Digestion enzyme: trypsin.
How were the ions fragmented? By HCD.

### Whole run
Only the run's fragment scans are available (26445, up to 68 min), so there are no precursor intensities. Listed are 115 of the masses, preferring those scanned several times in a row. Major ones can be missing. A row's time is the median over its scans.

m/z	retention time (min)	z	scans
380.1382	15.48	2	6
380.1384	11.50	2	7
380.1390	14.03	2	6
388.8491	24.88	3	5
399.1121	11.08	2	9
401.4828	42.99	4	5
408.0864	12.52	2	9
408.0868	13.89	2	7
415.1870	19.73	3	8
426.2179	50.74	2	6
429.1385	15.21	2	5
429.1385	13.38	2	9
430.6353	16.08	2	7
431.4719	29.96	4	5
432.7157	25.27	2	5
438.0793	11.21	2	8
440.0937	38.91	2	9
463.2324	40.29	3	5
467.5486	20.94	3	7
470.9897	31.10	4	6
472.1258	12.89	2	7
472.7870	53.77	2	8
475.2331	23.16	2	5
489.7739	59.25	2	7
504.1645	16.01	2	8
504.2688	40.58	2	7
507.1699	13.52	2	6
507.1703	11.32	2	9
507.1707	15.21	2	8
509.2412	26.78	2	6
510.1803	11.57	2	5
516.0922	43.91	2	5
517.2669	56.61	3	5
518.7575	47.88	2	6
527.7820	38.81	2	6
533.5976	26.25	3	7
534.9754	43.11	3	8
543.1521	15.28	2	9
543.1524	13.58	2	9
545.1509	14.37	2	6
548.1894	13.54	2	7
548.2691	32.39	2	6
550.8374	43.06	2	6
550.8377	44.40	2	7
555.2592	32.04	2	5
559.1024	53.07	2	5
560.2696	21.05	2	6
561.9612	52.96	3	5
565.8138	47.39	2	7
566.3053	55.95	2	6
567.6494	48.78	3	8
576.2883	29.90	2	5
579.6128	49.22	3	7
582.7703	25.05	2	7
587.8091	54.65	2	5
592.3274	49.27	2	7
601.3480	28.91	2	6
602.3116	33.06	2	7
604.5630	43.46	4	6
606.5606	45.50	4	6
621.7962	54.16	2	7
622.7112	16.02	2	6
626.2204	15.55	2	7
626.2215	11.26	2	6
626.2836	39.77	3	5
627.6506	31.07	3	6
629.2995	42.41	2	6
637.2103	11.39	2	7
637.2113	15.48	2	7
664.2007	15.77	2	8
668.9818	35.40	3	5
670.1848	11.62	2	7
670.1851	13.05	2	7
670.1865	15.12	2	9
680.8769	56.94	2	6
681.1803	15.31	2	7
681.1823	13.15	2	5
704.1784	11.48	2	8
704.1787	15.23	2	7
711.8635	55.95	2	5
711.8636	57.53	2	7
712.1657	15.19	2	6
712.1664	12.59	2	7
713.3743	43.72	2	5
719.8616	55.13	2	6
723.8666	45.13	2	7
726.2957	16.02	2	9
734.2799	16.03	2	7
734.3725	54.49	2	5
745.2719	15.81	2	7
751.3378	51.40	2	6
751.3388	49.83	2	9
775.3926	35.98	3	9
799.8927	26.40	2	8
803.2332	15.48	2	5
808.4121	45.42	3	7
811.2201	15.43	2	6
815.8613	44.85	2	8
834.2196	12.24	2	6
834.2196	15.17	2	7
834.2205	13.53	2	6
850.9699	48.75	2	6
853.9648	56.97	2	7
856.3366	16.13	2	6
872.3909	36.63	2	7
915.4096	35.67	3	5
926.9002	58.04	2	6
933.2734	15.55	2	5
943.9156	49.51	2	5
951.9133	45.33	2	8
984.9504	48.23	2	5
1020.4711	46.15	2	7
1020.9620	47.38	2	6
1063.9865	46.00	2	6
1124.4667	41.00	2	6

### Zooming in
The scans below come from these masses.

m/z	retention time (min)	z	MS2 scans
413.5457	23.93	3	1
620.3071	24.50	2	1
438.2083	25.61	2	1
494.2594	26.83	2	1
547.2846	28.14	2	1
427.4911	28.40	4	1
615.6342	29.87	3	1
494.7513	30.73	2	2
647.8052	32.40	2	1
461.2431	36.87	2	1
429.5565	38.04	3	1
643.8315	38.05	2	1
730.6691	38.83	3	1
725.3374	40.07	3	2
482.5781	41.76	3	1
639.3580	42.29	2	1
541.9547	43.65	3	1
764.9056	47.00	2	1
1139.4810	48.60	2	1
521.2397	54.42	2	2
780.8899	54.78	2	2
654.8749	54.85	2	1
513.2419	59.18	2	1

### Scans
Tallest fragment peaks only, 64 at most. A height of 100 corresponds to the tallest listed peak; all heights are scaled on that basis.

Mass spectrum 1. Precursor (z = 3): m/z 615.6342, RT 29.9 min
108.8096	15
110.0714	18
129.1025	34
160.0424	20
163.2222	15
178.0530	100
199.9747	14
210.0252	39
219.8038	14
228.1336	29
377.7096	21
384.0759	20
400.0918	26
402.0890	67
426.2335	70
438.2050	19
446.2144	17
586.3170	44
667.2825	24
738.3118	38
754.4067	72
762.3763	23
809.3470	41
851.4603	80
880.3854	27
Peak labels: y5 at 586.3170, y7 at 754.4067, y7^2+ at 377.7096, y8 at 851.4603, y8^2+ at 426.2335, b4 at 438.2050, b6 at 667.2825, b7 at 738.3118, b8 at 809.3470, b9 at 880.3854, y1-18 at 129.1025, internal IN at 228.1336, immonium H at 110.0714
Sequence: NVHSNDAAANPPAPDINK (confidence 0.90)

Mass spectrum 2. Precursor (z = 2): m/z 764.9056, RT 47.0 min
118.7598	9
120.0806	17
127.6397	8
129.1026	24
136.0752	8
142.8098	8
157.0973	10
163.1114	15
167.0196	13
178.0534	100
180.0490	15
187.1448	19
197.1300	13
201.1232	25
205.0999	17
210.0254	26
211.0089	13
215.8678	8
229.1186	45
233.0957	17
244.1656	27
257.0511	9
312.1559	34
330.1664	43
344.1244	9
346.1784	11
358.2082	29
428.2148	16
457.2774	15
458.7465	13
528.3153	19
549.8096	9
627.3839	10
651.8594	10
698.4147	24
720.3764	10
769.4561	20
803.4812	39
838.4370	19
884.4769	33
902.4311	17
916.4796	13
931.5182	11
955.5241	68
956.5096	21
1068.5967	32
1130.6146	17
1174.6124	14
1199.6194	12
Peak labels: y2 at 244.1656, y3 at 358.2082, y4 at 457.2774, y5 at 528.3153, y6 at 627.3839, y7 at 698.4147, y8 at 769.4561, y9 at 884.4769, y10 at 955.5241, y11 at 1068.5967, b2 at 229.1186, b3 at 330.1664, b9 at 902.4311, y1-18 at 129.1026, b3-18 at 312.1559, a2 at 201.1232, internal TM-28 at 205.0999, internal TM at 233.0957, internal TML at 346.1784
Sequence: VETMLADAAVAVNPK (confidence 0.99)

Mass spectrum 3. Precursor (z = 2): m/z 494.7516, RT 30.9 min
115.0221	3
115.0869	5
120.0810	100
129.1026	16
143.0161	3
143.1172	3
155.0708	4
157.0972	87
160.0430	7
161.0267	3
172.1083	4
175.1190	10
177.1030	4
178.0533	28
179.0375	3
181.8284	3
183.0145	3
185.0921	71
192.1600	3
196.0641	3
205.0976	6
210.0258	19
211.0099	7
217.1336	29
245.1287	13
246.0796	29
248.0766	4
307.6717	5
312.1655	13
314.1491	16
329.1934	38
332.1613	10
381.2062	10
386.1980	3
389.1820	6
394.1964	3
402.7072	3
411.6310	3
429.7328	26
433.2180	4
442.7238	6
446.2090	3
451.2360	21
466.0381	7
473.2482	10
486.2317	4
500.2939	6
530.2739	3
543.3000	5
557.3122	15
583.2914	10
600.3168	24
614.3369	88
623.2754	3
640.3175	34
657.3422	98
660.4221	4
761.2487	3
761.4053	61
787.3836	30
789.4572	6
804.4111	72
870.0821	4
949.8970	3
Peak labels: y1 at 175.1190, y3 at 329.1934, y5 at 543.3000, y6 at 600.3168, y7 at 657.3422, y8 at 804.4111, y8^2+ at 402.7072, y9^2+ at 451.2360, b2 at 185.0921, b3 at 332.1613, b4 at 389.1820, y3-17 at 312.1655, y6-17 at 583.2914, y7-17 at 640.3175, y8-17 at 787.3836, y8-17^2+ at 394.1964, y9-17^2+ at 442.7238, b3-18 at 314.1491, a2 at 157.0972, internal FG-28 at 177.1030, internal FG at 205.0976, internal PF-28 at 217.1336, internal PF at 245.1287, immonium F at 120.0810
Sequence: SPFGGGR(cit)PGR (confidence 0.90)

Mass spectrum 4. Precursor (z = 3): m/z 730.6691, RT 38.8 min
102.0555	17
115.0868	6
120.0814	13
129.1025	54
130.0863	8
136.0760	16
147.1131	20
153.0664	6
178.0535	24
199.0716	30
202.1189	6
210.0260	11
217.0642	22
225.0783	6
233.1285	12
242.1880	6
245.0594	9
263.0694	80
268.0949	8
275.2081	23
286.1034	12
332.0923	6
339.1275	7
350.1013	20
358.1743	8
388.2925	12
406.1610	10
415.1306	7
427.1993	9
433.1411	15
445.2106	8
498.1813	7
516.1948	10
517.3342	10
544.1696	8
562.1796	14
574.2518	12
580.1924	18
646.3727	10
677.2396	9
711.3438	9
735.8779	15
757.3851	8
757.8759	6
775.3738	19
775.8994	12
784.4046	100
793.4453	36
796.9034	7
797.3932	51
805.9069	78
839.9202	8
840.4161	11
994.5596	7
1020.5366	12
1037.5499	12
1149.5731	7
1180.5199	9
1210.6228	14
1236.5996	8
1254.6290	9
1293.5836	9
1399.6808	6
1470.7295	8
Peak labels: y1 at 147.1131, y2 at 275.2081, y3 at 388.2925, y4 at 517.3342, y5 at 646.3727, y6 at 793.4453, y12^2+ at 757.3851, y13^2+ at 805.9069, b2 at 263.0694, b3 at 350.1013, b5 at 580.1924, b6 at 677.2396, y1-18 at 129.1025, y1-17 at 130.0863, y8-17 at 1020.5366, y9-17 at 1149.5731, y10-17 at 1236.5996, y11-17 at 1399.6808, y13-18^2+ at 796.9034, y13-17^2+ at 797.3932, b2-64 at 199.0716, b2-18 at 245.0594, b3-64 at 286.1034, b3-18 at 332.0923, b4-18 at 433.1411, b5-64 at 516.1948, b5-18 at 562.1796, internal IK at 242.1880, internal PPY at 358.1743, internal FEE at 406.1610, internal PPYS at 445.2106, internal PPYSE at 574.2518, immonium E at 102.0555, immonium F at 120.0814, immonium Y at 136.0760
Sequence: M(ox)DSTEPPYSESR(cit)FEEIKK (confidence 0.90)

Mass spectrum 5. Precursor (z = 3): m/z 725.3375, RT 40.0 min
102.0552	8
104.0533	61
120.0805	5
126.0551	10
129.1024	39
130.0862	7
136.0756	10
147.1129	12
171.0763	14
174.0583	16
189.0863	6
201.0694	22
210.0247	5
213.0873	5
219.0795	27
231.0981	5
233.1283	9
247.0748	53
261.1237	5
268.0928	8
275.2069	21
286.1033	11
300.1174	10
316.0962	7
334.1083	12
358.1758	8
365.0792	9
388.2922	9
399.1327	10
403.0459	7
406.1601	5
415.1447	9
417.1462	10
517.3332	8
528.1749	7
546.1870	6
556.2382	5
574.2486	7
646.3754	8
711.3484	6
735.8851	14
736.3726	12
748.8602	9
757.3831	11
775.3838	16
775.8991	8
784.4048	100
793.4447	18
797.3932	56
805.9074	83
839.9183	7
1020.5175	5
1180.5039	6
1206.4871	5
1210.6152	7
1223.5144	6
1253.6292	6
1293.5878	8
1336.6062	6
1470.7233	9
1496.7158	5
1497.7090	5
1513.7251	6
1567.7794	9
Relative to scan 4, this peptide measures about 15.99 Da lighter. Shared peaks include that scan's y1, y2, y3, y4, y5, y6, y12^2+ and y13^2+. Shifted by that mass: scan 4's b2 to 247.0748, b3 to 334.1083.
Peak labels: y1 at 147.1129, y2 at 275.2069, y3 at 388.2922, y4 at 517.3332, y5 at 646.3754, y6 at 793.4447, y10 at 1253.6292, y12^2+ at 757.3831, y13^2+ at 805.9074, b2 at 247.0748, b3 at 334.1083, y1-18 at 129.1024, y1-17 at 130.0862, y12-17 at 1496.7158, y12-17^2+ at 748.8602, y13-17^2+ at 797.3932, b3-18 at 316.0962, b4-18 at 417.1462, b5-18 at 546.1870, a2 at 219.0795, internal ST-18 at 171.0763, internal ST at 189.0863, internal TE-18 at 213.0873, internal TE at 231.0981, internal PY-28 at 233.1283, internal PY at 261.1237, internal PPY at 358.1758, internal FEE at 406.1601, internal PPYSE at 574.2486, immonium E at 102.0552, immonium M at 104.0533, immonium F at 120.0805, immonium Y at 136.0756, y12-17 isotope at 1497.7090
Sequence: MDSTEPPYSESR(cit)FEEIKK (confidence 0.85)

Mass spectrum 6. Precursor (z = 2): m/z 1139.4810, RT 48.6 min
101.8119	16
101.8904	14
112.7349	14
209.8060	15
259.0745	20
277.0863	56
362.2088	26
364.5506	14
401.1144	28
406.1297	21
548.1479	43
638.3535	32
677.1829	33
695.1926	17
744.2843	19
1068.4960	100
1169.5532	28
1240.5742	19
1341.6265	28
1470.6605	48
Peak labels: y3 at 362.2088, y5 at 638.3535, y9 at 1068.4960, y10 at 1169.5532, y11 at 1240.5742, y12 at 1341.6265, y13 at 1470.6605, b5 at 695.1926, b3-18 at 401.1144, b4-18 at 548.1479, b5-18 at 677.1829, b6-64 at 744.2843
Sequence: EC(cam)EM(ox)EIETATPMSDYLTNK (confidence 0.90)

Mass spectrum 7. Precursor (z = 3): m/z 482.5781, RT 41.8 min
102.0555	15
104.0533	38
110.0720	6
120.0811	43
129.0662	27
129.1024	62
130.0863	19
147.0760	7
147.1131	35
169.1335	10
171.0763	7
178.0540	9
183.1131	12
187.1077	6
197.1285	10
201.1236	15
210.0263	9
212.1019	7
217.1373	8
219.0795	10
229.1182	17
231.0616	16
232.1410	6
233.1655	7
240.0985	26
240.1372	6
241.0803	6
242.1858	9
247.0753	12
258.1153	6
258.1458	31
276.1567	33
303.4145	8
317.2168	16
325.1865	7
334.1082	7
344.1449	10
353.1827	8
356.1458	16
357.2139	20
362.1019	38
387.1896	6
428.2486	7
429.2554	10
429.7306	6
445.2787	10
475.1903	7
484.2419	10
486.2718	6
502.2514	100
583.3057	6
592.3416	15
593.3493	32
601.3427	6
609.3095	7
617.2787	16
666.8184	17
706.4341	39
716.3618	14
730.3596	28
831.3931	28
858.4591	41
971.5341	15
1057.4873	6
Peak labels: y1 at 147.1131, y2 at 276.1567, y4 at 502.2514, y5 at 617.2787, y6 at 730.3596, y7 at 858.4591, y7^2+ at 429.7306, y8 at 971.5341, y8^2+ at 486.2718, y10^2+ at 609.3095, y11^2+ at 666.8184, b2 at 229.1182, b3 at 344.1449, b4 at 475.1903, b6 at 716.3618, y1-18 at 129.1024, y1-17 at 130.0863, y2-18 at 258.1458, y3-18 at 387.1896, y4-18 at 484.2419, a2 at 201.1236, internal DM-28 at 219.0795, internal DD at 231.0616, internal IK at 242.1858, internal DM at 247.0753, internal PEE at 356.1458, internal KLD at 357.2139, internal DDM at 362.1019, immonium E at 102.0555, immonium M at 104.0533
Sequence: IDDMIKLDPEEK (confidence 0.99)

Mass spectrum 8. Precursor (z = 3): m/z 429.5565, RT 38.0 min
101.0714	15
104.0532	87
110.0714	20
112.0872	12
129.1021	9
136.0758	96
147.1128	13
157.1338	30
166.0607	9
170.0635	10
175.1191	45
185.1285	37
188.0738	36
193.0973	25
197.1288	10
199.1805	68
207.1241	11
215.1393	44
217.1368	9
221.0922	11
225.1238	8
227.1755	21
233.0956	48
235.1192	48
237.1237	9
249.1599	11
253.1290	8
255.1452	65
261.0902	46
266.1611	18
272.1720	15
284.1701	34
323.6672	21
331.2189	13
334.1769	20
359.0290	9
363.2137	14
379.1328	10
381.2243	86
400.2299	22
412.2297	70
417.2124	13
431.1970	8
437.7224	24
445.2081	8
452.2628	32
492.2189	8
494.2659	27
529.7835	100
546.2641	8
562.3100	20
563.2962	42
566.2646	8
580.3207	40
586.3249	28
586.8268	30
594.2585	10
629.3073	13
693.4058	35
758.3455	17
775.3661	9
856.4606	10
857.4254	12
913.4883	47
Peak labels: y1 at 147.1128, y2 at 284.1701, y3 at 381.2243, y4 at 452.2628, y5 at 580.3207, y6 at 693.4058, y7 at 856.4606, y8 at 913.4883, b2 at 261.0902, b4 at 431.1970, b5 at 594.2585, y1-18 at 129.1021, y2-18 at 266.1611, y3-18 at 363.2137, y5-17 at 563.2962, a2 at 233.0956, a5 at 566.2646, internal IGY at 334.1769, immonium Q at 101.0714, immonium M at 104.0532, immonium H at 110.0714, immonium Y at 136.0758
Sequence: MEIGYIQAPHK (confidence 0.99)

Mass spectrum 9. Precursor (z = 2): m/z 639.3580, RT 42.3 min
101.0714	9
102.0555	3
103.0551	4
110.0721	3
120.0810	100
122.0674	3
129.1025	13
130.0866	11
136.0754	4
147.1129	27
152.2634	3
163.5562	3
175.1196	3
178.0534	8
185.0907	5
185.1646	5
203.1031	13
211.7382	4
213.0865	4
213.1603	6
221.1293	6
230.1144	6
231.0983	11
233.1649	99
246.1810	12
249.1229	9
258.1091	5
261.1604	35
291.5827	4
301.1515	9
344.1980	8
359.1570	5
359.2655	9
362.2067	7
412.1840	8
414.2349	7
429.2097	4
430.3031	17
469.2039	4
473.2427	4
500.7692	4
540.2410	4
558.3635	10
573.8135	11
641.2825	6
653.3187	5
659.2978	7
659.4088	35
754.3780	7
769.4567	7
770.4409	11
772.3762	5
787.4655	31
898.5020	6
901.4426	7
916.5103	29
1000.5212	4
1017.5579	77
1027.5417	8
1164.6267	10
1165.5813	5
Peak labels: y1 at 147.1129, y2 at 246.1810, y3 at 359.2655, y4 at 430.3031, y5 at 558.3635, y6 at 659.4088, y7 at 787.4655, y8 at 916.5103, y9 at 1017.5579, y10 at 1164.6267, b2 at 261.1604, b3 at 362.2067, y1-18 at 129.1025, y1-17 at 130.0866, y7-18 at 769.4567, y7-17 at 770.4409, y8-18 at 898.5020, y9-17^2+ at 500.7692, y10-18^2+ at 573.8135, b3-18 at 344.1980, b4-18 at 473.2427, b8-18 at 901.4426, a2 at 233.1649, internal LV-28 at 185.1646, internal TE-28 at 203.1031, internal TE-18 at 213.0865, internal LV at 213.1603, internal FT-28 at 221.1293, internal QT at 230.1144, internal TE at 231.0983, internal FT at 249.1229, internal EQ at 258.1091, internal TQA at 301.1515, internal TEQ at 359.1570, internal TQAL at 414.2349, internal QTQA at 429.2097, immonium Q at 101.0714, immonium E at 102.0555, immonium F at 120.0810
Sequence: LFTEQTQALVK (confidence 0.99)

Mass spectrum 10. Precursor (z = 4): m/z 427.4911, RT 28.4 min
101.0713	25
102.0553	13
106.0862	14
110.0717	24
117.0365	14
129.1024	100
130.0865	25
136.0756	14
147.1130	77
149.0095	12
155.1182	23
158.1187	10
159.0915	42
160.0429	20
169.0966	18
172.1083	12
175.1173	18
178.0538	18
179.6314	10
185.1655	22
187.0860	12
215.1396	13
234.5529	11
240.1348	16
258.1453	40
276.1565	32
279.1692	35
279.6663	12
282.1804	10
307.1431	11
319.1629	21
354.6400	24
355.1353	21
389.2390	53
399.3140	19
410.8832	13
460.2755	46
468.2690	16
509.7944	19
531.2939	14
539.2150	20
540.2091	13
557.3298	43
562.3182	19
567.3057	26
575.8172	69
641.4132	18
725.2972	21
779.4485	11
Peak labels: y1 at 147.1130, y2 at 276.1565, y3 at 389.2390, y4 at 460.2755, y5 at 557.3298, y5^2+ at 279.1692, b8^2+ at 468.2690, b10^2+ at 575.8172, y1-18 at 129.1024, y1-17 at 130.0865, y2-18 at 258.1453, b9-18^2+ at 509.7944, b10-17^2+ at 567.3057, internal PA at 169.0966, internal PAL at 282.1804, immonium E at 102.0553, immonium H at 110.0717
Sequence: KAIKDHLETNPALEK (confidence 0.90)

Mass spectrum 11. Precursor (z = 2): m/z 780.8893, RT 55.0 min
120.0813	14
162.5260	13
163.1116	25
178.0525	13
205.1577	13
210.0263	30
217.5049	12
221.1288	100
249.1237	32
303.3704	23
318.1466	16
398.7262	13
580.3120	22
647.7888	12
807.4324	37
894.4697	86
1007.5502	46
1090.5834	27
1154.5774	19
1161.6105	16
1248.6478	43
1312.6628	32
Peak labels: y4 at 580.3120, y6 at 807.4324, y7 at 894.4697, y8 at 1007.5502, y9 at 1154.5774, y11 at 1312.6628, b2 at 249.1237, y9-64 at 1090.5834, b3-18 at 318.1466, a2 at 221.1288, immonium F at 120.0813
Sequence: TFSAM(ox)LSNLLYER (confidence 0.99)

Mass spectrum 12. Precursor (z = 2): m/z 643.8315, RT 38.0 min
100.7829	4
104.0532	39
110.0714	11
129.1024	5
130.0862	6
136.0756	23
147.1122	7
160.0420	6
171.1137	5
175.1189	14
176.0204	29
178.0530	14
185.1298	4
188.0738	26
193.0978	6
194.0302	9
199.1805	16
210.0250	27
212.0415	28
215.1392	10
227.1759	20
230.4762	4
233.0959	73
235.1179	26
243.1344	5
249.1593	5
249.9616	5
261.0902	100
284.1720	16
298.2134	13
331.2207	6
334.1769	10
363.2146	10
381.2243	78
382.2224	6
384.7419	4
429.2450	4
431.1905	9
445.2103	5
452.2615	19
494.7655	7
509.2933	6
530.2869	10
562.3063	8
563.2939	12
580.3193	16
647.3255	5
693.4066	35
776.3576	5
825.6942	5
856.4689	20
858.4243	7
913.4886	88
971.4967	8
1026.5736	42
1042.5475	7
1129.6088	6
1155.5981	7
The same neutral mass as scan 8, in a different charge state and at about the same time. Recurring here: that scan's y1, y2, y3, y4, y5, y6, y7 and y8.
Peak labels: y1 at 147.1122, y2 at 284.1720, y3 at 381.2243, y4 at 452.2615, y5 at 580.3193, y6 at 693.4066, y7 at 856.4689, y8 at 913.4886, y9 at 1026.5736, b2 at 261.0902, y1-18 at 129.1024, y1-17 at 130.0862, y3-18 at 363.2146, y5-17 at 563.2939, a2 at 233.0959, internal IG at 171.1137, internal EI-28 at 215.1392, internal PH at 235.1179, internal EI at 243.1344, internal IGY at 334.1769, immonium M at 104.0532, immonium H at 110.0714, immonium Y at 136.0756
Sequence: MEIGYIQAPHK (confidence 0.99)

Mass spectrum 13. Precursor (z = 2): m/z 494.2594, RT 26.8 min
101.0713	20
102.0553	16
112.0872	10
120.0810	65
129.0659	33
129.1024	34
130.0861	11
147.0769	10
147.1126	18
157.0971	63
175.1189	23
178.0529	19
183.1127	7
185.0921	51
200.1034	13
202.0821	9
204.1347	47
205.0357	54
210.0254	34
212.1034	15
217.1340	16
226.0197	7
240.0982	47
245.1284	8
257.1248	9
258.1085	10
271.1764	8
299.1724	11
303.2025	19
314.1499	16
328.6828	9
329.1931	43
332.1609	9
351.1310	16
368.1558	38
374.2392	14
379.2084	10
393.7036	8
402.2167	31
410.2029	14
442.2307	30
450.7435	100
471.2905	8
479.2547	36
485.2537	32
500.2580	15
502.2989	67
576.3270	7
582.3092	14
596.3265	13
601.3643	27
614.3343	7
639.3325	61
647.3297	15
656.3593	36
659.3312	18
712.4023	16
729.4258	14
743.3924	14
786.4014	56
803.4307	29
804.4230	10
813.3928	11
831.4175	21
Against scan 3, the neutral mass is about 0.98 Da lighter. Recurring here: scan 3's b2, b3, y1 and y3. Moved by the same mass, divided by the ion's charge: scan 3's y7 to 656.3593, y8 to 803.4307, y8^2+ to 402.2167, y9^2+ to 450.7435.
Peak labels: y1 at 175.1189, y3 at 329.1931, y7 at 656.3593, y7^2+ at 328.6828, y8 at 803.4307, y8^2+ at 402.2167, y9^2+ at 450.7435, b2 at 185.0921, b3 at 332.1609, b7 at 659.3312, b9 at 813.3928, y6-17 at 582.3092, y7-17 at 639.3325, y8-17 at 786.4014, y8-17^2+ at 393.7036, y9-17^2+ at 442.2307, b3-18 at 314.1499, a2 at 157.0971, prec-18^2+ at 485.2537, internal PF-28 at 217.1340, internal PF at 245.1284, immonium R-17 at 112.0872, immonium F at 120.0810
Sequence: SPFGGGRPGR (confidence 0.98)
Probably co-isolated: EQQVGAAVGK (2+), giving y1 at 147.1126, y2 at 204.1347, b2 at 258.1085, y3 at 303.2025, y4 at 374.2392, y6 at 502.2989, y7 at 601.3643, y8 at 729.4258

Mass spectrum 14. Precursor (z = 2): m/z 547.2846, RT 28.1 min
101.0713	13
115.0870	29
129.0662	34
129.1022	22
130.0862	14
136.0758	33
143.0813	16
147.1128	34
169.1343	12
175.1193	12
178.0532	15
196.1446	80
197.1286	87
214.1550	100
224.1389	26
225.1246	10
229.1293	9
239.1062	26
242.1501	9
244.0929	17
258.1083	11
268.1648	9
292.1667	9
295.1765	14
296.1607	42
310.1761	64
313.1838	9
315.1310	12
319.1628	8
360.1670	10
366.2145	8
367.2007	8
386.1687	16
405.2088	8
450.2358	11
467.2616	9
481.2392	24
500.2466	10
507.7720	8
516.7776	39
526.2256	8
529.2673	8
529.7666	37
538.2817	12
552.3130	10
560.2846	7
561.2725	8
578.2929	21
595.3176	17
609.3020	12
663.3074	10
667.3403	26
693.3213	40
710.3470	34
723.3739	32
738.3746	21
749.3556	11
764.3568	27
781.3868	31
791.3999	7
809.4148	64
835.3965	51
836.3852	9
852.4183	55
Peak labels: y1 at 147.1128, y2 at 310.1761, y3 at 467.2616, y4 at 595.3176, y5 at 710.3470, y6 at 781.3868, y7 at 852.4183, b2 at 242.1501, b3 at 313.1838, y1-18 at 129.1022, y1-17 at 130.0862, y2-18 at 292.1667, y3-17 at 450.2358, y4-17 at 578.2929, y5-17 at 693.3213, y6-17 at 764.3568, y7-17 at 835.3965, b2-18 at 224.1389, b2-17 at 225.1246, b3-18 at 295.1765, b3-17 at 296.1607, b4-18 at 366.2145, b4-17 at 367.2007, b5-18 at 481.2392, b6-18 at 609.3020, a1 at 101.0713, a2 at 214.1550, prec-18^2+ at 538.2817, internal AA-28 at 115.0870, internal AA at 143.0813, internal DQ at 244.0929, internal AAD at 258.1083, internal ADQ at 315.1310, internal AADQ at 386.1687, immonium Y at 136.0758
Sequence: QIAADQR(cit)YK (confidence 0.90)

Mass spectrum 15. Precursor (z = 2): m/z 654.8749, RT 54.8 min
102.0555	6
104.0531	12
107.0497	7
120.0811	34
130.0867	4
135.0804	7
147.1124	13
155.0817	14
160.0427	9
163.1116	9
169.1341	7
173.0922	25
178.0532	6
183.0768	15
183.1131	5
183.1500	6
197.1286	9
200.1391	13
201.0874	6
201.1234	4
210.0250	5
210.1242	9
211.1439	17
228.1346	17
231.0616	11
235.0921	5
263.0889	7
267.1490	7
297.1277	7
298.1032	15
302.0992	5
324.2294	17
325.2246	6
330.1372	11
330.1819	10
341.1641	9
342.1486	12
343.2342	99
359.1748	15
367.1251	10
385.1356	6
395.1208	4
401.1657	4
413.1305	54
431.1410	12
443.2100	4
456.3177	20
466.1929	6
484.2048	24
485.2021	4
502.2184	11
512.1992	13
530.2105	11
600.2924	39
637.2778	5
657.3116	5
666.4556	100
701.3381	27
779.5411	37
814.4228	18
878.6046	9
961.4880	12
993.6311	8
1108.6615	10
Peak labels: y1 at 147.1124, y3 at 343.2342, y4 at 456.3177, y6 at 666.4556, y7 at 779.5411, y8 at 878.6046, y9 at 993.6311, y10 at 1108.6615, b2 at 201.0874, b4 at 431.1410, b5 at 530.2105, y1-17 at 130.0867, y3-18 at 325.2246, b2-18 at 183.0768, b3-18 at 298.1032, b4-18 at 413.1305, b5-18 at 512.1992, a1 at 102.0555, a2 at 173.0922, a5 at 502.2184, internal PV-28 at 169.1341, internal IP-28 at 183.1500, internal PV at 197.1286, internal IP at 211.1439, internal DD at 231.0616, internal ADD at 302.0992, internal IPI at 324.2294, internal ADDV at 401.1657
Sequence: EADDVIPILPVK (confidence 0.99)

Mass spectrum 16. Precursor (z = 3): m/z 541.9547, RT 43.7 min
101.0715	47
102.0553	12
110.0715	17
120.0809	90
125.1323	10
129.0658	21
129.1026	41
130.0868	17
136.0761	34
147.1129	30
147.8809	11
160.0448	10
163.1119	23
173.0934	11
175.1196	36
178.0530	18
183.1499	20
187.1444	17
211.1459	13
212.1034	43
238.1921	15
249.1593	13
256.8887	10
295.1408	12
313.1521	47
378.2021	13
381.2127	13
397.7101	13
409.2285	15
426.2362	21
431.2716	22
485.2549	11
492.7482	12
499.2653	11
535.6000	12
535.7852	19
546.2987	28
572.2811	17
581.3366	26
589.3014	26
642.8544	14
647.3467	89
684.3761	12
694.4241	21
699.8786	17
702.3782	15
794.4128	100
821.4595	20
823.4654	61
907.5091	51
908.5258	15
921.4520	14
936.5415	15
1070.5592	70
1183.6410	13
Peak labels: y1 at 175.1196, y3 at 431.2716, y4 at 546.2987, y5 at 647.3467, y6 at 794.4128, y6^2+ at 397.7101, y7 at 907.5091, y8 at 1070.5592, y8^2+ at 535.7852, y9 at 1183.6410, y10^2+ at 642.8544, y11^2+ at 699.8786, y12^3+ at 499.2653, b2 at 129.0658, a2 at 101.0715, internal PN at 212.1034, internal PNT-18 at 295.1408, internal PNT at 313.1521, internal TLY at 378.2021, internal PNTL at 426.2362, internal PNTLY at 589.3014, internal PNTLYL at 702.3782, immonium F at 120.0809, immonium Y at 136.0761
Sequence: GAPNTLYLFTDQKR (confidence 0.99)

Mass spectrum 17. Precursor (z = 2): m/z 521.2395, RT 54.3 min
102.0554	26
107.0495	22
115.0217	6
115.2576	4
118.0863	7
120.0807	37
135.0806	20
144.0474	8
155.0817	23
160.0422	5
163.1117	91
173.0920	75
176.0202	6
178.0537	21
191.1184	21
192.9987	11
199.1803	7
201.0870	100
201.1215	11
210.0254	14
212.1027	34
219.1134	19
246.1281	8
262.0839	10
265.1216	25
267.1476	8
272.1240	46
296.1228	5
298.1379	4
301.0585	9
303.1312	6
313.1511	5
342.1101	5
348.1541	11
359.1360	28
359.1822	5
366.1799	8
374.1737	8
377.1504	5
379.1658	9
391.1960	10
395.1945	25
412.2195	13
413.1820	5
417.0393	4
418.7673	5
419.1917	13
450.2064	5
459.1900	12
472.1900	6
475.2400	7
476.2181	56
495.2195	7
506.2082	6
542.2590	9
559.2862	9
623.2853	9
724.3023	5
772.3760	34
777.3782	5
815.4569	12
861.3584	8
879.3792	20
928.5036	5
Peak labels: y1 at 118.0863, y2 at 265.1216, y3 at 379.1658, y4 at 476.2181, y5 at 623.2853, b2 at 201.0870, b3 at 272.1240, b4 at 419.1917, y2-64 at 201.1215, y4-64 at 412.2195, y4-17 at 459.1900, y5-64 at 559.2862, a2 at 173.0920, a4 at 391.1960, internal EAF at 348.1541, internal PNM(ox) at 359.1360, internal AFF at 366.1799, internal FPNM(ox) at 506.2082, immonium E at 102.0554, immonium F at 120.0807
Sequence: AEAFFPNM(ox)V (confidence 0.99)

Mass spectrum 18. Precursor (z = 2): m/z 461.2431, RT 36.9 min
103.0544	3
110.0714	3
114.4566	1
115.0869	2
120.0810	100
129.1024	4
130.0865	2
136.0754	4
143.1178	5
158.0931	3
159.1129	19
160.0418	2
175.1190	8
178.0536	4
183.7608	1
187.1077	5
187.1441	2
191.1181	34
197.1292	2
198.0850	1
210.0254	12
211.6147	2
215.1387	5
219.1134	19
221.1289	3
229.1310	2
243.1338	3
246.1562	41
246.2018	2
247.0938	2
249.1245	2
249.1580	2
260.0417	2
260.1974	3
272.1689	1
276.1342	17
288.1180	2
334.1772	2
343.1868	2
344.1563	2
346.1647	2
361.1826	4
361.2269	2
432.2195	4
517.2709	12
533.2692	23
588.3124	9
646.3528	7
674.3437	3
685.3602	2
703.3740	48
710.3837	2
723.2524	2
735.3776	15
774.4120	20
Peak labels: y1 at 175.1190, y2 at 246.1562, y3 at 361.1826, y4 at 432.2195, y5 at 533.2692, y6 at 646.3528, y7 at 703.3740, y8 at 774.4120, b2 at 219.1134, b3 at 276.1342, y1-17 at 158.0931, y2-17 at 229.1310, y3-17 at 344.1563, y7-18 at 685.3602, y7-18^2+ at 343.1868, a2 at 191.1181, internal LT-28 at 187.1441, internal LT-18 at 197.1292, internal LT at 215.1387, internal TAD at 288.1180, immonium F at 120.0810
Sequence: FAGLTADAR (confidence 0.99)

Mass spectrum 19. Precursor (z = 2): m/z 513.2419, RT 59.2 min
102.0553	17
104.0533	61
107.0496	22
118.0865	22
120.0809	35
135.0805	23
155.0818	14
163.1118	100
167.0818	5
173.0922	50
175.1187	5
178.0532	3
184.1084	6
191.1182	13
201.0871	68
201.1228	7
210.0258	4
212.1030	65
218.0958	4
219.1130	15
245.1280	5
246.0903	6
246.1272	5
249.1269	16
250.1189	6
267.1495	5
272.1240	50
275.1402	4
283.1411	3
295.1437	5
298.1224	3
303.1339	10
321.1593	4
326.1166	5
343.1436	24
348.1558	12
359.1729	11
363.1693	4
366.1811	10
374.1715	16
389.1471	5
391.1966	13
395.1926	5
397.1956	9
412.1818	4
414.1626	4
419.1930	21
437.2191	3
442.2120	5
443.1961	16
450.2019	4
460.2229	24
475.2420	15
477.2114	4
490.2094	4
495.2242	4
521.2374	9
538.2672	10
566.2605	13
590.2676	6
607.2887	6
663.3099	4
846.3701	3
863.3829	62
Against scan 17, the neutral mass is about 16.00 Da lighter. The peaks in common include scan 17's b2, b3, b4 and y1. Moved by the same mass: that scan's y2 to 249.1269, y3 to 363.1693, y4 to 460.2229, y5 to 607.2887.
Peak labels: y1 at 118.0865, y2 at 249.1269, y3 at 363.1693, y4 at 460.2229, y5 at 607.2887, b2 at 201.0871, b3 at 272.1240, b4 at 419.1930, b5 at 566.2605, b6 at 663.3099, y4-18 at 442.2120, y4-17 at 443.1961, y5-17 at 590.2676, a2 at 173.0922, a4 at 391.1966, a5 at 538.2672, internal PNM at 343.1436, internal EAF at 348.1558, internal FPN at 359.1729, internal AFF at 366.1811, internal FPNM at 490.2094, internal EAFF at 495.2242, immonium E at 102.0553, immonium M at 104.0533, immonium F at 120.0809
Sequence: AEAFFPNMV (confidence 0.99)

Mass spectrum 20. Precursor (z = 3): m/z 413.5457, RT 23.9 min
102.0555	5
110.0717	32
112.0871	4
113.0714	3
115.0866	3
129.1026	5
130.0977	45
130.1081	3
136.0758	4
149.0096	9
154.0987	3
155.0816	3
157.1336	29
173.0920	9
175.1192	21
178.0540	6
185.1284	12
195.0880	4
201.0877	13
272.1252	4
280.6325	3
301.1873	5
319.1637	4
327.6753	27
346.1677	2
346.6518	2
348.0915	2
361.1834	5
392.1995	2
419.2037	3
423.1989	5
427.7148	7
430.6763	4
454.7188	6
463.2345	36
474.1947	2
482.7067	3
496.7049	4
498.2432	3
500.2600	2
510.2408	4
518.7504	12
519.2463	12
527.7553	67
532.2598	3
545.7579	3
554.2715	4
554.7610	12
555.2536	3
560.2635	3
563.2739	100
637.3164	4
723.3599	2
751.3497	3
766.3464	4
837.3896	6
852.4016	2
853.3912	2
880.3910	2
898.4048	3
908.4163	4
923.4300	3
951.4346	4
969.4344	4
Peak labels: y1 at 175.1192, y3 at 361.1834, y5^2+ at 327.6753, y6^2+ at 392.1995, y7^2+ at 427.7148, y8^2+ at 463.2345, y9^2+ at 527.7553, y10^2+ at 563.2739, b2 at 185.1284, y4-17 at 500.2600, y5-17 at 637.3164, y5-17^2+ at 319.1637, y7-17 at 837.3896, y7-17^2+ at 419.2037, y8-17^2+ at 454.7188, y9-18^2+ at 518.7504, y9-17^2+ at 519.2463, y10-18^2+ at 554.2715, y10-17^2+ at 554.7610, a2 at 157.1336, internal AE-28 at 173.0920, internal AE at 201.0877, internal AEA at 272.1252, immonium E at 102.0555, immonium H at 110.0717, immonium R-17 at 112.0871
Sequence: IAEAAEHRGER (confidence 0.99)

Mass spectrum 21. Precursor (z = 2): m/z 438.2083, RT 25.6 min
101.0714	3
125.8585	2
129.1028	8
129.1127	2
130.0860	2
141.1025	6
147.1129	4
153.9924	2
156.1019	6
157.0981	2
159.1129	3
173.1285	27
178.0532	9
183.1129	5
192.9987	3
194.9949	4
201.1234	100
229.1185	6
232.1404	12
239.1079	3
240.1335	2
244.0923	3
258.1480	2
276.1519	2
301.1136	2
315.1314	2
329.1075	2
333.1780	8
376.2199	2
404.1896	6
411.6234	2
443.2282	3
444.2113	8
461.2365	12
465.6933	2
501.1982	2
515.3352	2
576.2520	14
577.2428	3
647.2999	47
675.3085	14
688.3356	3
Peak labels: y1 at 147.1129, y2 at 276.1519, y3 at 333.1780, y4 at 461.2365, y6 at 647.2999, b2 at 229.1185, y1-18 at 129.1028, y1-17 at 130.0860, y2-18 at 258.1480, y4-18 at 443.2282, y4-17 at 444.2113, a2 at 201.1234, internal DQ at 244.0923, internal DQG at 301.1136, internal ADQ at 315.1314, immonium Q at 101.0714
Sequence: DIADQGEK (confidence 0.98)

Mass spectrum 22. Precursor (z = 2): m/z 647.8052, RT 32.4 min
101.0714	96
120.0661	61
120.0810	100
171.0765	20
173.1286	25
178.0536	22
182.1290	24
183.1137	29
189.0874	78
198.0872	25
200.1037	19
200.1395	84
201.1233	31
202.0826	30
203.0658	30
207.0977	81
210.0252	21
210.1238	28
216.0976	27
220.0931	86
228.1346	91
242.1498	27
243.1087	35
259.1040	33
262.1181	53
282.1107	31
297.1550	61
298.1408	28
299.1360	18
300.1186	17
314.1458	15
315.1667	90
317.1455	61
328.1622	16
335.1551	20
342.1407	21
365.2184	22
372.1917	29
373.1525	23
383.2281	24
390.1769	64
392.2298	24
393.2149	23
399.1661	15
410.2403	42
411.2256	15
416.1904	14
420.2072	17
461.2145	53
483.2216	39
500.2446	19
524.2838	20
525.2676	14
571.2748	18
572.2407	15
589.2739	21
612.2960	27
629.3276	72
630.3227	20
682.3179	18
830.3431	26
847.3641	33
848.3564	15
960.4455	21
Peak labels: y1 at 120.0661, y2 at 207.0977, y3 at 335.1551, b2 at 262.1181, b3 at 390.1769, b4 at 461.2145, b5 at 589.2739, b8 at 847.3641, b9 at 960.4455, y2-18 at 189.0874, y3-18 at 317.1455, b3-17 at 373.1525, b5-17 at 572.2407, b8-17 at 830.3431, internal SGN at 259.1040, internal NQA at 314.1458, internal QAQ at 328.1622, immonium Q at 101.0714, immonium F at 120.0810
Sequence: FNQAQSGNIQST (confidence 0.99)

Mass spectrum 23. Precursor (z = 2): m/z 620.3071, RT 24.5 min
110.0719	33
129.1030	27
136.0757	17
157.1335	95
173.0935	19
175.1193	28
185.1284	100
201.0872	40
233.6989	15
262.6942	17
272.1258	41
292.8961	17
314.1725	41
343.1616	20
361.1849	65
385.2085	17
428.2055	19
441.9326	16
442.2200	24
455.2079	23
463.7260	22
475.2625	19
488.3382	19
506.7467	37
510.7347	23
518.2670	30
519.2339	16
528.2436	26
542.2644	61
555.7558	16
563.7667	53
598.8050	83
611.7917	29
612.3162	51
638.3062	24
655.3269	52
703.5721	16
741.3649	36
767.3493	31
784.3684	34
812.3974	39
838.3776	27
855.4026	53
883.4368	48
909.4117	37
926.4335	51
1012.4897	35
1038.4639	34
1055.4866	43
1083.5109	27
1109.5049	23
Relative to scan 20, the neutral mass is about 0.98 Da heavier. Recurring here: scan 20's b2, y1 and y3. Shifted by that mass, divided by the ion's charge: scan 20's y7^2+ to 428.2055, y8^2+ to 463.7260, y9^2+ to 528.2436, y10^2+ to 563.7667.
Peak labels: y1 at 175.1193, y3 at 361.1849, y4 at 518.2670, y5 at 655.3269, y6 at 784.3684, y7 at 855.4026, y7^2+ at 428.2055, y8 at 926.4335, y8^2+ at 463.7260, y9 at 1055.4866, y9^2+ at 528.2436, y10^2+ at 563.7667, b2 at 185.1284, b3 at 314.1725, b4 at 385.2085, y5-17 at 638.3062, y6-17 at 767.3493, y7-17 at 838.3776, y8-17 at 909.4117, y8-17^2+ at 455.2079, y9-17 at 1038.4639, y9-18^2+ at 519.2339, y10-17 at 1109.5049, a2 at 157.1335, prec-17^2+ at 611.7917, internal AE-28 at 173.0935, internal AE at 201.0872, internal AEA at 272.1258, internal AEAA at 343.1616, immonium H at 110.0719
Sequence: IAEAAEHR(cit)GER (confidence 0.90)

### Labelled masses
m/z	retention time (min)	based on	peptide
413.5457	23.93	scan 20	IAEAAEHRGER
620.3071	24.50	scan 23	IAEAAEHR(cit)GER
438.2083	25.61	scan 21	DIADQGEK
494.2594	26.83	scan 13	SPFGGGRPGR
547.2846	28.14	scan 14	QIAADQR(cit)YK
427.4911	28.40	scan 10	KAIKDHLETNPALEK
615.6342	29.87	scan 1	NVHSNDAAANPPAPDINK
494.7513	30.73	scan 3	SPFGGGR(cit)PGR
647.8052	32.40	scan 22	FNQAQSGNIQST
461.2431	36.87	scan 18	FAGLTADAR
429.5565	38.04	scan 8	MEIGYIQAPHK
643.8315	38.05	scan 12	MEIGYIQAPHK
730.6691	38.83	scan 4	M(ox)DSTEPPYSESR(cit)FEEIKK
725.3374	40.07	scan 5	MDSTEPPYSESR(cit)FEEIKK
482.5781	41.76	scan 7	IDDMIKLDPEEK
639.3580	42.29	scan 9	LFTEQTQALVK
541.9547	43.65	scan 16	GAPNTLYLFTDQKR
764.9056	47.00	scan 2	VETMLADAAVAVNPK
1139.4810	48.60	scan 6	EC(cam)EM(ox)EIETATPMSDYLTNK
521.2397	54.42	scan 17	AEAFFPNM(ox)V
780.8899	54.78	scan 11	TFSAM(ox)LSNLLYER
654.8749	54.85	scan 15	EADDVIPILPVK
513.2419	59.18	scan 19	AEAFFPNMV